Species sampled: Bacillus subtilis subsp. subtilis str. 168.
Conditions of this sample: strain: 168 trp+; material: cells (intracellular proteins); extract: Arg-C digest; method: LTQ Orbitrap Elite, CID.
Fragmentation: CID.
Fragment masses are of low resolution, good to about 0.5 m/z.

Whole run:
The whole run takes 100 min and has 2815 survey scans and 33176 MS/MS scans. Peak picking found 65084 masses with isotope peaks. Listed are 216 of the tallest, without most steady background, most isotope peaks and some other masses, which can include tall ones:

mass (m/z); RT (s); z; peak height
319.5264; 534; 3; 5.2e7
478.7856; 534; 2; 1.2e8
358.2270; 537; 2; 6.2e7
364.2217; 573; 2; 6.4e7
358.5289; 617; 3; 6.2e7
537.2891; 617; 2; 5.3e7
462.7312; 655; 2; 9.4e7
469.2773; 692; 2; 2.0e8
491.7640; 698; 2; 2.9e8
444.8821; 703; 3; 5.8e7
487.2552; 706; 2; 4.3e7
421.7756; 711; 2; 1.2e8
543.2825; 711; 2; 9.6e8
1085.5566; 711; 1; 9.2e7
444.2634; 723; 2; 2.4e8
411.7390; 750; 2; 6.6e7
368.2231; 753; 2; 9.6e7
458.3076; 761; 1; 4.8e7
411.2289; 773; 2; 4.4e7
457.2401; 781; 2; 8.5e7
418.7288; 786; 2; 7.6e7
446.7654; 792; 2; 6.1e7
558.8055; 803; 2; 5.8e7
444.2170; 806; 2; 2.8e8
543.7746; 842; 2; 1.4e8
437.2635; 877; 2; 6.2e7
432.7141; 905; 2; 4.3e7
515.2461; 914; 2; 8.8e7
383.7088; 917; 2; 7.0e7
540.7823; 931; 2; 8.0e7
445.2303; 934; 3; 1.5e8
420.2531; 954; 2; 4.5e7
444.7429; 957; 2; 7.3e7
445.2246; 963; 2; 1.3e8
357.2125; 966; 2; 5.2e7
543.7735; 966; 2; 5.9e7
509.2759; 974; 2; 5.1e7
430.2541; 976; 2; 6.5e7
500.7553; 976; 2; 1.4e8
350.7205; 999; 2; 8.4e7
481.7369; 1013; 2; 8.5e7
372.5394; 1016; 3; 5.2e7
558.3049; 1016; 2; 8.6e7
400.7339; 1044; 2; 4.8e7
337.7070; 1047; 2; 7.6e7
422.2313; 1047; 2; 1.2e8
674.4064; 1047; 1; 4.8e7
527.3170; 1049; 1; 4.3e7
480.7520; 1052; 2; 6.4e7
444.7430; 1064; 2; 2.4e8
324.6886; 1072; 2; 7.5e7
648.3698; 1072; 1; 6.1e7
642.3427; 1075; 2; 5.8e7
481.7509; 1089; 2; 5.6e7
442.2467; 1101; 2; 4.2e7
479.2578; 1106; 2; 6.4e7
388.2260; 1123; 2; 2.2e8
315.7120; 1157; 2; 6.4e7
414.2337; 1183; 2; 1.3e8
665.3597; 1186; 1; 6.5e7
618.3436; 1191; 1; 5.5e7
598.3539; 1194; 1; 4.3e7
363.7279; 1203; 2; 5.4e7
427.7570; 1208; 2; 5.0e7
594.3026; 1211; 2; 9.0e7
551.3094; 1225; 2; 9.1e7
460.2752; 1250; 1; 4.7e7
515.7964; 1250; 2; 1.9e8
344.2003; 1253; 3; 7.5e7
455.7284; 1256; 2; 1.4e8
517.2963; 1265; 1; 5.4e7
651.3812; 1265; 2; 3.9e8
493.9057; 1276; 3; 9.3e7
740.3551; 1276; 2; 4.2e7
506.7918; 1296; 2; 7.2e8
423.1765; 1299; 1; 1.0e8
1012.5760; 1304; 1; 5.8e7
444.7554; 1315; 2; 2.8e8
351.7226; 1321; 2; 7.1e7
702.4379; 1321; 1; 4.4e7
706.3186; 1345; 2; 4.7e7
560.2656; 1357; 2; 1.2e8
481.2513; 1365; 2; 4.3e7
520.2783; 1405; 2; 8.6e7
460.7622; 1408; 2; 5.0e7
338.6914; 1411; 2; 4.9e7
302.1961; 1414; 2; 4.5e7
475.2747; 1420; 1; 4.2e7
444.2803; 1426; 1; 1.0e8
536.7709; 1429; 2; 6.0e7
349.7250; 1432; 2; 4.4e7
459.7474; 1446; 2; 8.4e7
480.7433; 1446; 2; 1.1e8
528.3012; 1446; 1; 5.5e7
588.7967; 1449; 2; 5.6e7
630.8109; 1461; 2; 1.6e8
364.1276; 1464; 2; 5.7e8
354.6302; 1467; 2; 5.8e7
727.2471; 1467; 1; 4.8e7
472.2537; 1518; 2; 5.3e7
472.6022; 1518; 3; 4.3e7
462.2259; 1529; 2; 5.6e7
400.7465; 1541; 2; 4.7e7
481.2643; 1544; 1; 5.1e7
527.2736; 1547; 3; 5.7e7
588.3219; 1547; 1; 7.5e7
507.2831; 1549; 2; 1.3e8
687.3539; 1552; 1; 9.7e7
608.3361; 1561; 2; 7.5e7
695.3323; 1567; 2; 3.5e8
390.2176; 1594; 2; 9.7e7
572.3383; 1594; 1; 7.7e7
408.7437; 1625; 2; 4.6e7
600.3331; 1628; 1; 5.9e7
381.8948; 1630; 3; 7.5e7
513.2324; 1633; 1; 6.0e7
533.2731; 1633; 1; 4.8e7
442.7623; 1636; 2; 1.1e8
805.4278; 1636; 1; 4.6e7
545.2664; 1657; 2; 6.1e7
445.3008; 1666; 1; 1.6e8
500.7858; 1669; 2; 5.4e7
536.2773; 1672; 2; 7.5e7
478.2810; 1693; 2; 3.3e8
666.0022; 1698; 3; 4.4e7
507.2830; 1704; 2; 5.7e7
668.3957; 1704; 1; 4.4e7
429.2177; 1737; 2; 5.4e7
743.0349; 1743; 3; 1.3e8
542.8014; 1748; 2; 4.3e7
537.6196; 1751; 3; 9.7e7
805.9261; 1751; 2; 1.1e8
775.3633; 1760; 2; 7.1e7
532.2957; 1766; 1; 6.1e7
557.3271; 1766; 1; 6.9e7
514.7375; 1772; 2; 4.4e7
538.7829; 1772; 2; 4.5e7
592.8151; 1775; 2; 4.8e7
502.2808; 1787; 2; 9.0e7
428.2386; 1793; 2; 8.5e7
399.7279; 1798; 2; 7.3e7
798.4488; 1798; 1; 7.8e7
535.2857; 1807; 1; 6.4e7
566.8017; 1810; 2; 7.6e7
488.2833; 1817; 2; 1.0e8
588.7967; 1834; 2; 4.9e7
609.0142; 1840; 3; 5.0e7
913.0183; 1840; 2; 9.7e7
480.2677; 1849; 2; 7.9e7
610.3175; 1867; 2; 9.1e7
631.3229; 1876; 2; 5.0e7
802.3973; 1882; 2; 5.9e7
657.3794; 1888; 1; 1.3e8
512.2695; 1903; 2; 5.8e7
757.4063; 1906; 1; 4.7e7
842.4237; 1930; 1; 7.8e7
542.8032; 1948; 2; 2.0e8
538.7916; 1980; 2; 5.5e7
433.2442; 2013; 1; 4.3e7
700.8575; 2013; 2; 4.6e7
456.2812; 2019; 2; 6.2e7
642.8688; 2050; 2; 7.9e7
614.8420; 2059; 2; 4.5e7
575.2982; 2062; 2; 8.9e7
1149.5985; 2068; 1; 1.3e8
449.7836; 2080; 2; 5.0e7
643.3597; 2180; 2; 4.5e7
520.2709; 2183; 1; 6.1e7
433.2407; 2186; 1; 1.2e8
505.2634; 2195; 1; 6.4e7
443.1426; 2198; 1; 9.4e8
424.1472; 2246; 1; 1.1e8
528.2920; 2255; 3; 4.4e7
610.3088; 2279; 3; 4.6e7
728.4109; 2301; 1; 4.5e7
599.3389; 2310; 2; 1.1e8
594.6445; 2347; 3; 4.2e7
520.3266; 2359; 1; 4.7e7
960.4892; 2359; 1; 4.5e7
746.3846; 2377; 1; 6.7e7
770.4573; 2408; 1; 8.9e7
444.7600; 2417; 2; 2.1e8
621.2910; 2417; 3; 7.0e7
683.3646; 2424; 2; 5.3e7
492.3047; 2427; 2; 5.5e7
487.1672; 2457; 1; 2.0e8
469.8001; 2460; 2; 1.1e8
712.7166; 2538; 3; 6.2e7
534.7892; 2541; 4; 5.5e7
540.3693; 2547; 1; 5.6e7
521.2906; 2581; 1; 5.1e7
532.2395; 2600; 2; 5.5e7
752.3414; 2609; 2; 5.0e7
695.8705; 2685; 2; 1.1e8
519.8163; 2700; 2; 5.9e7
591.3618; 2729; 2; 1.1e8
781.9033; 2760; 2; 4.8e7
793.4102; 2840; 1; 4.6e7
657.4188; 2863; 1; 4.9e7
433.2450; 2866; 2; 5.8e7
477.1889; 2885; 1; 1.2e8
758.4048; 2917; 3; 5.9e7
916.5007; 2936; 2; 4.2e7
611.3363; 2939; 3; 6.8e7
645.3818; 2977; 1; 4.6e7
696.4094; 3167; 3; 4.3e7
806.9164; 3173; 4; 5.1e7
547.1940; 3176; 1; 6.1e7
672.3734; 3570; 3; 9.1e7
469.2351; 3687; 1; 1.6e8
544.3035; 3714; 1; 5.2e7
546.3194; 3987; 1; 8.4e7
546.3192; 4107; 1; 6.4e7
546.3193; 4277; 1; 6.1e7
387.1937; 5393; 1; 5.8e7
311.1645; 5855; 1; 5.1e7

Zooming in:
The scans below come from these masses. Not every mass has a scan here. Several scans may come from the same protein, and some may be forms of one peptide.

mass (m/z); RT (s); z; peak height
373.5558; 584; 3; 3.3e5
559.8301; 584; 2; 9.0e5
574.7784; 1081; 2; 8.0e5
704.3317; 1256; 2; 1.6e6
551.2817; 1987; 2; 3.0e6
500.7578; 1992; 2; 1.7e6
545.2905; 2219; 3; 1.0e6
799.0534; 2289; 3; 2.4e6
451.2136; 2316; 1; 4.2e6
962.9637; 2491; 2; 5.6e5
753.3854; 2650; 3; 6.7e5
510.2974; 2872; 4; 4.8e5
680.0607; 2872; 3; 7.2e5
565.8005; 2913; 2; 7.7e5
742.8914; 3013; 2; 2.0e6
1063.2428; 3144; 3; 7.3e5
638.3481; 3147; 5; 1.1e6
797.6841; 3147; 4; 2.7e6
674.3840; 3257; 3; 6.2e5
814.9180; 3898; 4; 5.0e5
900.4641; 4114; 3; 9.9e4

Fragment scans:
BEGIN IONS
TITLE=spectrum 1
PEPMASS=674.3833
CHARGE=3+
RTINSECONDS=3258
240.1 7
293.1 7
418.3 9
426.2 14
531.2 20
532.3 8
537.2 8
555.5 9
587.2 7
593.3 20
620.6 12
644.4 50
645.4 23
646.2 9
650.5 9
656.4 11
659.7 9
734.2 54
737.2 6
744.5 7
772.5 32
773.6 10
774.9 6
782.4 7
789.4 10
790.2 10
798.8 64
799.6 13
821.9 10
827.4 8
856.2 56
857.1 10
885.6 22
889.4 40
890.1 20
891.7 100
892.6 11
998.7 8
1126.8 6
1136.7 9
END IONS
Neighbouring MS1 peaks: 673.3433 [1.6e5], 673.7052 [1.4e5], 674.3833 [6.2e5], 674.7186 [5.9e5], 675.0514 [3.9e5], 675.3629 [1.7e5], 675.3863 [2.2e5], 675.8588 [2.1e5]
Shortlist:
- [Gln->pyro-Glu]-QKADELNLQILKLINER - 0.99
Fragment annotation: 240.1 -> b2, 293.1 -> b3-H2O, 418.3 -> y3, 426.2 -> b4, 531.2 -> y4, 532.3 -> y4 13C, 537.2 -> b5-H2O, 620.6 -> y10++, 644.4 -> y5, 645.4 -> y5 13C, 734.2 -> y12++, 737.2 -> b13-H2O++, 772.5 -> y6, 773.6 -> y6 13C, 782.4 -> b7, 798.8 -> y13++, 856.2 -> y14++, 885.6 -> y7, 891.7 -> y15++, 998.7 -> y8, 1126.8 -> y9, 1136.7 -> b10

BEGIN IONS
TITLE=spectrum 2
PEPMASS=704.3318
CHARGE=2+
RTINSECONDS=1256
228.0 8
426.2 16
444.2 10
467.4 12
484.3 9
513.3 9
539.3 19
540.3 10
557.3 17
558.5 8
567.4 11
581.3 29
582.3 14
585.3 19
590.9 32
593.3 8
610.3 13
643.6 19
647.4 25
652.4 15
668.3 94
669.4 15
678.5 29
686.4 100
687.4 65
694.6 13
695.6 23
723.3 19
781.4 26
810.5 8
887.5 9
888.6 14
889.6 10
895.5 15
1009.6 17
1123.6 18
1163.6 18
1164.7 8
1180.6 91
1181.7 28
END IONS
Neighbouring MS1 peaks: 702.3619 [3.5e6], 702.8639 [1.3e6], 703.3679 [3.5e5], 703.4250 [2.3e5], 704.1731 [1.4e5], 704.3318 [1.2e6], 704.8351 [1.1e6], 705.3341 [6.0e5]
Shortlist:
- NIGNNNLSNYER - 0.99
Fragment annotation: 228.0 -> b2, 467.4 -> y3, 513.3 -> b5, 581.3 -> y4, 582.3 -> y4 13C, 590.9 -> y10++, 610.3 -> b6-NH3, 647.4 -> y11++, 668.3 -> y5, 669.4 -> y5 13C, 695.6 -> p-H2O++, 723.3 -> b7-NH3, 781.4 -> y6, 810.5 -> b8-NH3, 895.5 -> y7, 1009.6 -> y8, 1123.6 -> y9, 1163.6 -> y10-NH3, 1164.7 -> y10-NH3 13C, 1180.6 -> y10, 1181.7 -> y10 13C

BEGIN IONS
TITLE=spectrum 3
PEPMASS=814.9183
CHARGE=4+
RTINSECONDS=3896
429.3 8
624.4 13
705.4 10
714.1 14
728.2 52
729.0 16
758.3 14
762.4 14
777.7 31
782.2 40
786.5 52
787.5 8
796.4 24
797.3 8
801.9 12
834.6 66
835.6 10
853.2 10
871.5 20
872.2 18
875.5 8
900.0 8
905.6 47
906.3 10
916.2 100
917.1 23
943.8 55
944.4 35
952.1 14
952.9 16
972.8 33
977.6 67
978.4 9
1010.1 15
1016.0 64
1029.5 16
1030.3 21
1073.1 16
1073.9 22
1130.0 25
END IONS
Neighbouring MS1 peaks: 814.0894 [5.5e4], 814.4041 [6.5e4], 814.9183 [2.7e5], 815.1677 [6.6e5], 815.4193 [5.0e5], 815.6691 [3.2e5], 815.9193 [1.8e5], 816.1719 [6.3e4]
Shortlist:
- DPDTDTLLKLSNLYNVSTDYLLGKDEVSK - 0.99
Fragment annotation: 429.3 -> b4, 705.4 -> y6, 714.1 -> b13++, 728.2 -> y13++, 758.3 -> b7, 762.4 -> y7, 777.7 -> y14++, 786.5 -> b14-H2O++, 796.4 -> y21+++, 834.6 -> y15++, 871.5 -> b8, 875.5 -> y8, 905.6 -> y24+++, 916.2 -> y16++, 943.8 -> y25+++, 972.8 -> y17++, 977.6 -> y26+++, 1016.0 -> y27+++, 1029.5 -> y18++, 1073.1 -> y19++, 1130.0 -> y20++

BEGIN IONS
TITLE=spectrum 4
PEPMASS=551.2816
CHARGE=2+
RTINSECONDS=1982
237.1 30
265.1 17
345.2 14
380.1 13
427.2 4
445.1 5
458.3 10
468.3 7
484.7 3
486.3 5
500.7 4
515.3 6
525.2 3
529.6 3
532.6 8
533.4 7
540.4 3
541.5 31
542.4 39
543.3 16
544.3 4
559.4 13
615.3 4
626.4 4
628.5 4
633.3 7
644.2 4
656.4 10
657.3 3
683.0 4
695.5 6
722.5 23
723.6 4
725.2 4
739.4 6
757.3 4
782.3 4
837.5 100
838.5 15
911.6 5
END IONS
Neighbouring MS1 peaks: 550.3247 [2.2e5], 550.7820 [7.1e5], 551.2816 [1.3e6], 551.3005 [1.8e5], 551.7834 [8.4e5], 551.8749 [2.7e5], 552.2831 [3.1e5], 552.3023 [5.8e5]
Shortlist:
- TYDYTIGIR - 0.99
Fragment annotation: 237.1 -> a2, 265.1 -> b2, 345.2 -> y3, 380.1 -> b3, 458.3 -> y4, 515.3 -> a4, 525.2 -> b4-H2O, 542.4 -> p-H2O++, 559.4 -> y5, 626.4 -> b5-H2O, 644.2 -> b5, 722.5 -> y6, 723.6 -> y6 13C, 739.4 -> b6-H2O, 757.3 -> b6, 837.5 -> y7, 838.5 -> y7 13C

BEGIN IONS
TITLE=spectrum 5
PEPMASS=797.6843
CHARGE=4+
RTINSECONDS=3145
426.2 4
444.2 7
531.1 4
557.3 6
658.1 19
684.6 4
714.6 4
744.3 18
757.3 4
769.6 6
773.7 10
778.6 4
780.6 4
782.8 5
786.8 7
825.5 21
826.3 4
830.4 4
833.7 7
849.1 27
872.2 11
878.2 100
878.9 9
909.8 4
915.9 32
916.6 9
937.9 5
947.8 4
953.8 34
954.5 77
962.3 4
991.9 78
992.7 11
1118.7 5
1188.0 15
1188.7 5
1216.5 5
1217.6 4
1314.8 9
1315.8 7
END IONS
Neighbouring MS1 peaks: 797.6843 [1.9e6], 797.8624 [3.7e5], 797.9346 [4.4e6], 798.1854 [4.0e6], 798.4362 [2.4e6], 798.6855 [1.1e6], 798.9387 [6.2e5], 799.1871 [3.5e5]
Shortlist:
- NTLDISAVPILKQETHLPVFVDVTHSTGR - 0.99
Fragment annotation: 426.2 -> b4-H2O, 444.2 -> b4, 684.6 -> y18+++, 714.6 -> y13++, 757.3 -> y7, 825.5 -> y22+++, 833.7 -> y15++, 849.1 -> y23+++, 878.2 -> b24+++ or y24+++, 915.9 -> y25+++, 953.8 -> y26+++, 962.3 -> y17++, 991.9 -> y27+++, 1118.7 -> y10, 1188.0 -> y21++, 1216.5 -> b22++, 1314.8 -> y12, 1315.8 -> y12 13C

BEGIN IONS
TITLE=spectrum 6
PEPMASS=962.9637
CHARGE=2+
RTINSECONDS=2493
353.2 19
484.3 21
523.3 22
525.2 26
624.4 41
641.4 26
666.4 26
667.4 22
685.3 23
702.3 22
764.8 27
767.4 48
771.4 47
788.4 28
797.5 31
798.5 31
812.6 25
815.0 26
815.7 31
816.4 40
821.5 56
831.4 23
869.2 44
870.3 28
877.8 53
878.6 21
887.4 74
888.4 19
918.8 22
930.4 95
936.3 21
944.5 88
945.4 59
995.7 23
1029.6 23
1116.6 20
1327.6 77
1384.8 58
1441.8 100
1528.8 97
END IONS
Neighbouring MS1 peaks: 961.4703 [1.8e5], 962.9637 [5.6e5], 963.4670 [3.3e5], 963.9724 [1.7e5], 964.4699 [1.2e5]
Shortlist:
- GIILSGGPNSVYDENSFR - 0.99
Fragment annotation: 484.3 -> b5, 523.3 -> y4, 764.8 -> y14++, 767.4 -> y6, 812.6 -> y15-H2O++, 821.5 -> y15++, 877.8 -> y16++, 930.4 -> y7, 995.7 -> b11, 1029.6 -> y8, 1116.6 -> y9, 1327.6 -> y11, 1384.8 -> y12, 1441.8 -> y13, 1528.8 -> y14

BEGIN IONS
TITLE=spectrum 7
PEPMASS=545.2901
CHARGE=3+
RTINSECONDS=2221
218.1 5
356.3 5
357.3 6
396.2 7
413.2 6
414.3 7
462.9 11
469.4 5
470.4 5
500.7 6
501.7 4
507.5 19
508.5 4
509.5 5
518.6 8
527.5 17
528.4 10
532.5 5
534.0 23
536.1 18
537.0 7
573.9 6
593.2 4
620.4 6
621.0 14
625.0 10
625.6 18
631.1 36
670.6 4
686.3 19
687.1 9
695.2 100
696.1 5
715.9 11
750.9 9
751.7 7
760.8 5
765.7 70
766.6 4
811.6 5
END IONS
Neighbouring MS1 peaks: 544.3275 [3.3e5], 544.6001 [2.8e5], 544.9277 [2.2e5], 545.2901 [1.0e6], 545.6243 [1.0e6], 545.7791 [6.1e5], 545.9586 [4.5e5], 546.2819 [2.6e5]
Shortlist:
- NMQNFELLKAAGAVK - 0.90
Fragment annotation: 218.1 -> a2, 507.5 -> y14+++, 573.9 -> y11++, 631.1 -> y12++ or b11++, 695.2 -> y13++ or b13++

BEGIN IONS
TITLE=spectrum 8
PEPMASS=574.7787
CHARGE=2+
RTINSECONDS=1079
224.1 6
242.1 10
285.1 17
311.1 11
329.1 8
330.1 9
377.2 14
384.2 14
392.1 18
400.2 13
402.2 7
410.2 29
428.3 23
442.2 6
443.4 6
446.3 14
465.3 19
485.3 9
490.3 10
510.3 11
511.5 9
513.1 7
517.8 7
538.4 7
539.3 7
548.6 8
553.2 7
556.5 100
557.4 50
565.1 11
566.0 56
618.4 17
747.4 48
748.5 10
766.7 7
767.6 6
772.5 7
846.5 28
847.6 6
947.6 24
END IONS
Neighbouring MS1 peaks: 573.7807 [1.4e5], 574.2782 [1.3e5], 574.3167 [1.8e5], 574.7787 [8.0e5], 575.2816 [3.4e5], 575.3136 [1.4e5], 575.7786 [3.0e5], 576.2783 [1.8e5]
Shortlist:
- NSTVEQLSDR - 0.99
Fragment annotation: 285.1 -> b3-H2O, 377.2 -> y3, 384.2 -> b4-H2O, 402.2 -> b4, 465.3 -> y8-H2O++, 490.3 -> y4, 517.8 -> y9++, 566.0 -> p-H2O++, 618.4 -> y5, 747.4 -> y6, 748.5 -> y6 13C, 772.5 -> b7, 846.5 -> y7, 847.6 -> y7 13C, 947.6 -> y8

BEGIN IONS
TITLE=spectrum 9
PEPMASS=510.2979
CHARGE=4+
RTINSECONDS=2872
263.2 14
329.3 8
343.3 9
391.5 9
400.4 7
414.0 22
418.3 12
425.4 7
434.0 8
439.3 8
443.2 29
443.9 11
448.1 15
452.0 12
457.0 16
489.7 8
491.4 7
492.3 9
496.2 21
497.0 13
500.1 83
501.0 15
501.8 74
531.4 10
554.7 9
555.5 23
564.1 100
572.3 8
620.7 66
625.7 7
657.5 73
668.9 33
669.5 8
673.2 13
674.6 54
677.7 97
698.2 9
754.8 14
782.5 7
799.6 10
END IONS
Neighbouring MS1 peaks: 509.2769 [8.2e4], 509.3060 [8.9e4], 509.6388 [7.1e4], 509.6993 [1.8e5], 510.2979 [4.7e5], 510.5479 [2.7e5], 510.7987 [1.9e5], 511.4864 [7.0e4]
Compared with scan 1, the neutral mass is about 17.03 Da heavier. Recurring here: scan 1's y3, y4 and y10++. Moved by the same mass: that scan's b4 to 443.2, b7 to 799.6.
Shortlist:
- QKADELNLQILKLINER - 0.99
Fragment annotation: 343.3 -> b6++, 418.3 -> y3, 425.4 -> b4-H2O, 443.2 -> b4, 457.0 -> b8++, 500.1 -> y8++, 531.4 -> y4, 564.1 -> y9++, 572.3 -> b5, 620.7 -> y10++, 677.7 -> y11++, 698.2 -> b12++, 754.8 -> b13++, 782.5 -> b7-NH3, 799.6 -> b7

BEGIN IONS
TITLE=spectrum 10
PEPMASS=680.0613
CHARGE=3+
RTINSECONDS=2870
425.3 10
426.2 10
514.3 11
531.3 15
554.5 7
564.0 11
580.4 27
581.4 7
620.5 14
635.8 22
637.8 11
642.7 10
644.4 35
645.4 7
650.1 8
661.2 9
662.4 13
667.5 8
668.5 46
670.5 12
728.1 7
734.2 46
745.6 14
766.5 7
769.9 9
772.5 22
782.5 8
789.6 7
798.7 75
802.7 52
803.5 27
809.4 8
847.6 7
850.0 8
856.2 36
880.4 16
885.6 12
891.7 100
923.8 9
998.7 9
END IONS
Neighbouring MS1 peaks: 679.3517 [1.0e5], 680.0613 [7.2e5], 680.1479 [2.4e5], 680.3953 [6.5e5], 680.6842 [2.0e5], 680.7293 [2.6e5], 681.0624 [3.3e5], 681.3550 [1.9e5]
The same neutral mass as scan 9, in a different charge state and at about the same time. The peaks in common include that scan's y4, y9++ and y10++.
Shortlist:
- QKADELNLQILKLINER - 0.99
Fragment annotation: 426.2 -> b4-NH3, 514.3 -> y4-NH3, 531.3 -> y4, 564.0 -> y9++, 620.5 -> y10++, 637.8 -> y16+++, 644.4 -> y5, 645.4 -> y5 13C, 667.5 -> b6-H2O, 734.2 -> y12++, 745.6 -> b13-H2O++, 772.5 -> y6, 782.5 -> b7-NH3, 789.6 -> y13-H2O++, 798.7 -> y13++, 856.2 -> y14++, 885.6 -> y7, 891.7 -> y15++, 923.8 -> b16-H2O++, 998.7 -> y8

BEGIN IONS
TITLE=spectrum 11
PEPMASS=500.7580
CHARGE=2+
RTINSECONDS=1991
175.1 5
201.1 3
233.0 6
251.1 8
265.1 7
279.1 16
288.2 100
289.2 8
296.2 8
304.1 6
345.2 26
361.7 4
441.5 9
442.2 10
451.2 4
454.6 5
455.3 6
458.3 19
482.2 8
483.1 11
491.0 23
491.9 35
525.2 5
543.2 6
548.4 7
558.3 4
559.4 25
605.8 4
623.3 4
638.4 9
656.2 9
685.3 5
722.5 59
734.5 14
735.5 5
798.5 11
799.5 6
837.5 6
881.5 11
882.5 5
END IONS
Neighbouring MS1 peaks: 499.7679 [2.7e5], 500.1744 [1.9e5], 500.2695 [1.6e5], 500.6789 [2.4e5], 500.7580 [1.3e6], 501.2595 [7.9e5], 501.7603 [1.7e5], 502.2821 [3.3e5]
Against scan 4, this peptide measures about 101.05 Da lighter. The peaks in common include that scan's y3, y4, y5, y6 and y7. Shifted by that mass: scan 4's b3 to 279.1 (b2 here), b5 to 543.2 (b4 here), b6 to 656.2 (b5 here).
Shortlist:
- YDYTIGIR - 0.99
Fragment annotation: 175.1 -> y1, 251.1 -> a2, 279.1 -> b2, 288.2 -> y2, 345.2 -> y3, 361.7 -> y6++, 442.2 -> b3, 458.3 -> y4, 491.9 -> p-H2O++, 525.2 -> b4-H2O, 543.2 -> b4, 559.4 -> y5, 638.4 -> b5-H2O, 656.2 -> b5, 685.3 -> a6, 722.5 -> y6, 798.5 -> a7, 837.5 -> y7

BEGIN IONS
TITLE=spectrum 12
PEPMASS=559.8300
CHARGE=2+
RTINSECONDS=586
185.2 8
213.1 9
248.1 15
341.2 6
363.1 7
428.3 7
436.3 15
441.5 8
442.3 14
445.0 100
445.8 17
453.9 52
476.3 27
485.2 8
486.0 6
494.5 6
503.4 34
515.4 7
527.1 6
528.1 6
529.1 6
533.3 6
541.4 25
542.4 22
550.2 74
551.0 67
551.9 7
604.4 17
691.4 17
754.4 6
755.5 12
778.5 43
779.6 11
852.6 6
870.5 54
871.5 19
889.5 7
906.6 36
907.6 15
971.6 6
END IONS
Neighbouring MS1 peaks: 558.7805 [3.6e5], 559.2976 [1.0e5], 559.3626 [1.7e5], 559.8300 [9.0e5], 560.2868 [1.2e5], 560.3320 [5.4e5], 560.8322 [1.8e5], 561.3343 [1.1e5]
Shortlist:
- LVQSSKTISR - 0.99
Fragment annotation: 185.2 -> a2, 213.1 -> b2, 341.2 -> b3, 428.3 -> b4, 453.9 -> y8++, 476.3 -> y4, 503.4 -> y9++, 515.4 -> b5, 604.4 -> y5, 691.4 -> y6, 778.5 -> y7, 779.6 -> y7 13C, 889.5 -> y8-NH3, 906.6 -> y8, 907.6 -> y8 13C

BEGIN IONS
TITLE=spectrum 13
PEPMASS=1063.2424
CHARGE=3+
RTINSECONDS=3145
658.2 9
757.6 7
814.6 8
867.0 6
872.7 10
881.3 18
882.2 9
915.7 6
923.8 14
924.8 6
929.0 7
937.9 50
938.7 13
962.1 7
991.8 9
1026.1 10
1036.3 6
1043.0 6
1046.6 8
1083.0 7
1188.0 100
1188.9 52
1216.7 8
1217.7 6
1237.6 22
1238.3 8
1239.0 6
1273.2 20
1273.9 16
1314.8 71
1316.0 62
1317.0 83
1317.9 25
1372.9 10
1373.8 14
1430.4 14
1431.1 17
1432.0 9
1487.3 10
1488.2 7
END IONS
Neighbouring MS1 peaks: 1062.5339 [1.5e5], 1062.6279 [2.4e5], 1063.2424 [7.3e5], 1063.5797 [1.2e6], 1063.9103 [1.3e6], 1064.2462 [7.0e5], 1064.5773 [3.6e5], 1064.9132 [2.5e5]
The same neutral mass as scan 5, in a different charge state and at about the same time. The peaks in common include scan 5's y7, y12, y17++, y21++, y25+++ and y27+++.
Shortlist:
- NTLDISAVPILKQETHLPVFVDVTHSTGR - 0.99
Fragment annotation: 757.6 -> y7, 814.6 -> b8, 872.7 -> y8, 881.3 -> b16++, 915.7 -> y25+++, 923.8 -> b25+++, 937.9 -> b17++, 962.1 -> y17++, 991.8 -> y27+++, 1026.1 -> y18++, 1083.0 -> y19++, 1188.0 -> y21++, 1237.6 -> y22++, 1314.8 -> y12, 1372.9 -> y25++, 1430.4 -> y26++, 1487.3 -> y27++

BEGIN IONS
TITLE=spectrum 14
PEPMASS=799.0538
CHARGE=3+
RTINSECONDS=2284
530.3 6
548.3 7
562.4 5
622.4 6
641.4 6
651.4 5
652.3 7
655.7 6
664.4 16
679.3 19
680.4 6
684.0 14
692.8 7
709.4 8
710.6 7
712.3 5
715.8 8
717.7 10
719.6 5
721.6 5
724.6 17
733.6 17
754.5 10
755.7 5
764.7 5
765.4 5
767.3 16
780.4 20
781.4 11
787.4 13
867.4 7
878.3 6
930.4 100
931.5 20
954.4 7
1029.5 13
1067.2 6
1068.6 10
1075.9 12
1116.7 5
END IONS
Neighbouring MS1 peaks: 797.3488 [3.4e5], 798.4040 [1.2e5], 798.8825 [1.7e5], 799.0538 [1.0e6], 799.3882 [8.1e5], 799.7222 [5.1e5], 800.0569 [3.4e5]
Compared with scan 6, this peptide measures about 470.23 Da heavier. Recurring here: that scan's y6, y7 and y8.
Shortlist:
- MNPKGIILSGGPNSVYDENSFR - 0.99
Fragment annotation: 641.4 -> b6, 652.3 -> y5, 664.4 -> y11++, 684.0 -> b14++ or y12-H2O++, 692.8 -> y12++, 717.7 -> y20+++, 724.6 -> b15-H2O++, 733.6 -> b15++, 754.5 -> b7, 755.7 -> b7 13C, 767.3 -> y6, 867.4 -> b8, 930.4 -> y7, 931.5 -> y7 13C, 1029.5 -> y8, 1068.6 -> b11, 1075.9 -> y20++

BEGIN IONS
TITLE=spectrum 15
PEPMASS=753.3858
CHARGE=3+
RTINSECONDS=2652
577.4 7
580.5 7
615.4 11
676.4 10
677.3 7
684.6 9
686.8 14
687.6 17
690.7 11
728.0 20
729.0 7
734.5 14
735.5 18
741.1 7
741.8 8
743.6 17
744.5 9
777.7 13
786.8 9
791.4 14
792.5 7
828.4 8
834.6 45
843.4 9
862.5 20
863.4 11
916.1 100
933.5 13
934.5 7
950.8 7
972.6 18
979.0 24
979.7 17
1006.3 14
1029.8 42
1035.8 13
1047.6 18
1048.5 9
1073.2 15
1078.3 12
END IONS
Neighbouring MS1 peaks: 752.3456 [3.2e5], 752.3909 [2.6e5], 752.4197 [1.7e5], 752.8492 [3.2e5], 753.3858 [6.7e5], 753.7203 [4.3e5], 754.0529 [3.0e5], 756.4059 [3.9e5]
Against scan 3, this peptide measures about 998.51 Da lighter. The peaks in common include scan 3's y13++, y15++, y16++, y17++, y18++ and y19++.
Shortlist:
- LSNLYNVSTDYLLGKDEVSK - 0.90
Fragment annotation: 577.4 -> y5, 684.6 -> y12++, 728.0 -> y13++, 777.7 -> y14++ or b14++, 834.6 -> y15++, 916.1 -> y16++, 972.6 -> y17++, 1029.8 -> y18++, 1073.2 -> y19++

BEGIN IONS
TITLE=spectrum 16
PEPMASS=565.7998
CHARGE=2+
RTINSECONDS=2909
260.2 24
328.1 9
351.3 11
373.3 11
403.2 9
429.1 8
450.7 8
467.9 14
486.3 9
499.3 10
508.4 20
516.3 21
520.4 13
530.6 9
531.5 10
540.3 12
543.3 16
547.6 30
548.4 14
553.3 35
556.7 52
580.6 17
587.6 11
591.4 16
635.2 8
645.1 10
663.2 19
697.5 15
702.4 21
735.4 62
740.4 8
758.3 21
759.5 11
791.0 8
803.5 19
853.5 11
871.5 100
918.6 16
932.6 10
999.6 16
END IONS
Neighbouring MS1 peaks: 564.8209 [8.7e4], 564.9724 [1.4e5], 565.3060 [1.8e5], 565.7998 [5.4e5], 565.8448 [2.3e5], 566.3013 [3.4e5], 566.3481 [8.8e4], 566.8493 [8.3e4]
Relative to scan 3, this peptide measures about 2126.06 Da lighter. Recurring here: scan 3's b4, b7 and b8.
Shortlist:
- DPDTDTLLKL - 0.99
Fragment annotation: 260.2 -> y2, 328.1 -> b3, 373.3 -> y3, 429.1 -> b4, 486.3 -> y4, 508.4 -> y9++, 556.7 -> p-H2O++, 587.6 -> y5, 702.4 -> y6, 740.4 -> b7-H2O, 758.3 -> b7, 803.5 -> y7, 853.5 -> b8-H2O, 871.5 -> b8, 918.6 -> y8, 999.6 -> b9

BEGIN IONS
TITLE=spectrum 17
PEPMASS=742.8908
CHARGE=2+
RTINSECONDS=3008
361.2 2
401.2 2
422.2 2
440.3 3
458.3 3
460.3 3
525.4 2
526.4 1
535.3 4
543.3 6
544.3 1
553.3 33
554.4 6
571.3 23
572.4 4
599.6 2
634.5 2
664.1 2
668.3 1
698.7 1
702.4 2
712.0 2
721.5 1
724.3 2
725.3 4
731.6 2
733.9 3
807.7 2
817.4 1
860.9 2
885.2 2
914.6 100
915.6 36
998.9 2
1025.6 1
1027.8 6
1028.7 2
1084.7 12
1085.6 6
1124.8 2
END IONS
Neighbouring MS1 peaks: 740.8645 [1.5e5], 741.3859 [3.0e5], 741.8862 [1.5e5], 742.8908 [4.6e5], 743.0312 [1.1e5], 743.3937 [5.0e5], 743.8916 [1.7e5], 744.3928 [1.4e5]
Shortlist:
- GTELGIPDEIVWR - 0.99
Fragment annotation: 361.2 -> y2, 401.2 -> b4, 440.3 -> b5-H2O, 458.3 -> b5, 460.3 -> y3, 553.3 -> b6-H2O, 554.4 -> b6-H2O 13C, 571.3 -> b6, 572.4 -> b6 13C, 664.1 -> y11++, 702.4 -> y5, 733.9 -> p-H2O++, 914.6 -> y7, 915.6 -> y7 13C, 1084.7 -> y9, 1085.6 -> y9 13C

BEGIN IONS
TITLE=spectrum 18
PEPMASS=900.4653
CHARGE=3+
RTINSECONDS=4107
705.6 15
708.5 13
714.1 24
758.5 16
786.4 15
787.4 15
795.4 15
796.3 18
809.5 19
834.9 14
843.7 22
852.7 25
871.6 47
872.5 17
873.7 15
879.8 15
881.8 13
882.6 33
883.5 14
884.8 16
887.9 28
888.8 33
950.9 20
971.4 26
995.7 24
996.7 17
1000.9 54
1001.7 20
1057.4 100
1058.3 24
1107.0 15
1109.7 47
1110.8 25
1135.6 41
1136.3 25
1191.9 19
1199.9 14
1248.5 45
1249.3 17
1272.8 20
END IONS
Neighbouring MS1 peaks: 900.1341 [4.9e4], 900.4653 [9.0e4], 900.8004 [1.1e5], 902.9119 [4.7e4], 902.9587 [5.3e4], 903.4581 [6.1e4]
Shortlist:
- DPDTDTLLKLSNLYNVSTDYLLGK selected as M+1 - 0.55
- DPDTDTLLKLSN[Deamidated]LYNVSTDYLLGK - 0.25
- DPDTDTLLKLSNLYN[Deamidated]VSTDYLLGK - 0.10
Fragment annotation for the leading candidate: 708.5 -> y6, 714.1 -> b13++, 758.5 -> b7, 809.5 -> y7, 843.7 -> b15-H2O++, 852.7 -> b15++, 871.6 -> b8, 872.5 -> b8 13C, 971.4 -> y17++, 995.7 -> y9, 996.7 -> y9 13C, 1109.7 -> y10, 1110.8 -> y10 13C, 1191.9 -> b21++, 1248.5 -> b22++, 1272.8 -> y11

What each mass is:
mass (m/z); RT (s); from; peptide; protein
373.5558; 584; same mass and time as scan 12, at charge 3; LVQSSKTISR; mcpB
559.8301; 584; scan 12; LVQSSKTISR; mcpB
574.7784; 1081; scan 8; NSTVEQLSDR; mcpB
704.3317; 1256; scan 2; NIGNNNLSNYER; immR
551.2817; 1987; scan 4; TYDYTIGIR; guaA
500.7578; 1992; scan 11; YDYTIGIR; guaA
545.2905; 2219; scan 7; NMQNFELLKAAGAVK; aroA
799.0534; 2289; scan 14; MNPKGIILSGGPNSVYDENSFR; guaA
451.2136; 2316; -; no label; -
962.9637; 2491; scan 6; GIILSGGPNSVYDENSFR; guaA
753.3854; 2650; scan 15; LSNLYNVSTDYLLGKDEVSK; immR
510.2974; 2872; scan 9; QKADELNLQILKLINER; aroA
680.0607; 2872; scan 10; QKADELNLQILKLINER; aroA
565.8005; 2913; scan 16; DPDTDTLLKL; immR
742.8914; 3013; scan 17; GTELGIPDEIVWR; guaA
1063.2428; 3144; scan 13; NTLDISAVPILKQETHLPVFVDVTHSTGR; aroA
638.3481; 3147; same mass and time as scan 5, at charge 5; NTLDISAVPILKQETHLPVFVDVTHSTGR; aroA
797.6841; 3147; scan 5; NTLDISAVPILKQETHLPVFVDVTHSTGR; aroA
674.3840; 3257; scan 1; [Gln->pyro-Glu]-QKADELNLQILKLINER; aroA
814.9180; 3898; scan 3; DPDTDTLLKLSNLYNVSTDYLLGKDEVSK; immR
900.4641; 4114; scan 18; DPDTDTLLKLSNLYNVSTDYLLGK selected as M+1 (uncertain); immR

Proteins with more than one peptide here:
- Scans 1, 5, 7, 9, 10 and 13: 3 peptides of Protein AroA(G) (aroA, P39912). These scans cover residues 11-27, 211-225 and 272-300 of its 358 residues.
- Scans 2, 3, 15, 16 and 18: 5 peptides of HTH-type transcriptional regulator ImmR (immR, P96631). These scans cover residues 26-37 and 41-69 of its 127 residues.
- Scans 4, 6, 11, 14 and 17: 5 peptides of GMP synthase [glutamine-hydrolyzing] (guaA, P29727). These scans cover residues 48-69, 376-388 and 453-461 of its 513 residues.
- Scans 8 and 12: 2 peptides of Methyl-accepting chemotaxis protein McpB (mcpB, P39215). These scans cover residues 313-322 and 590-599 of its 662 residues.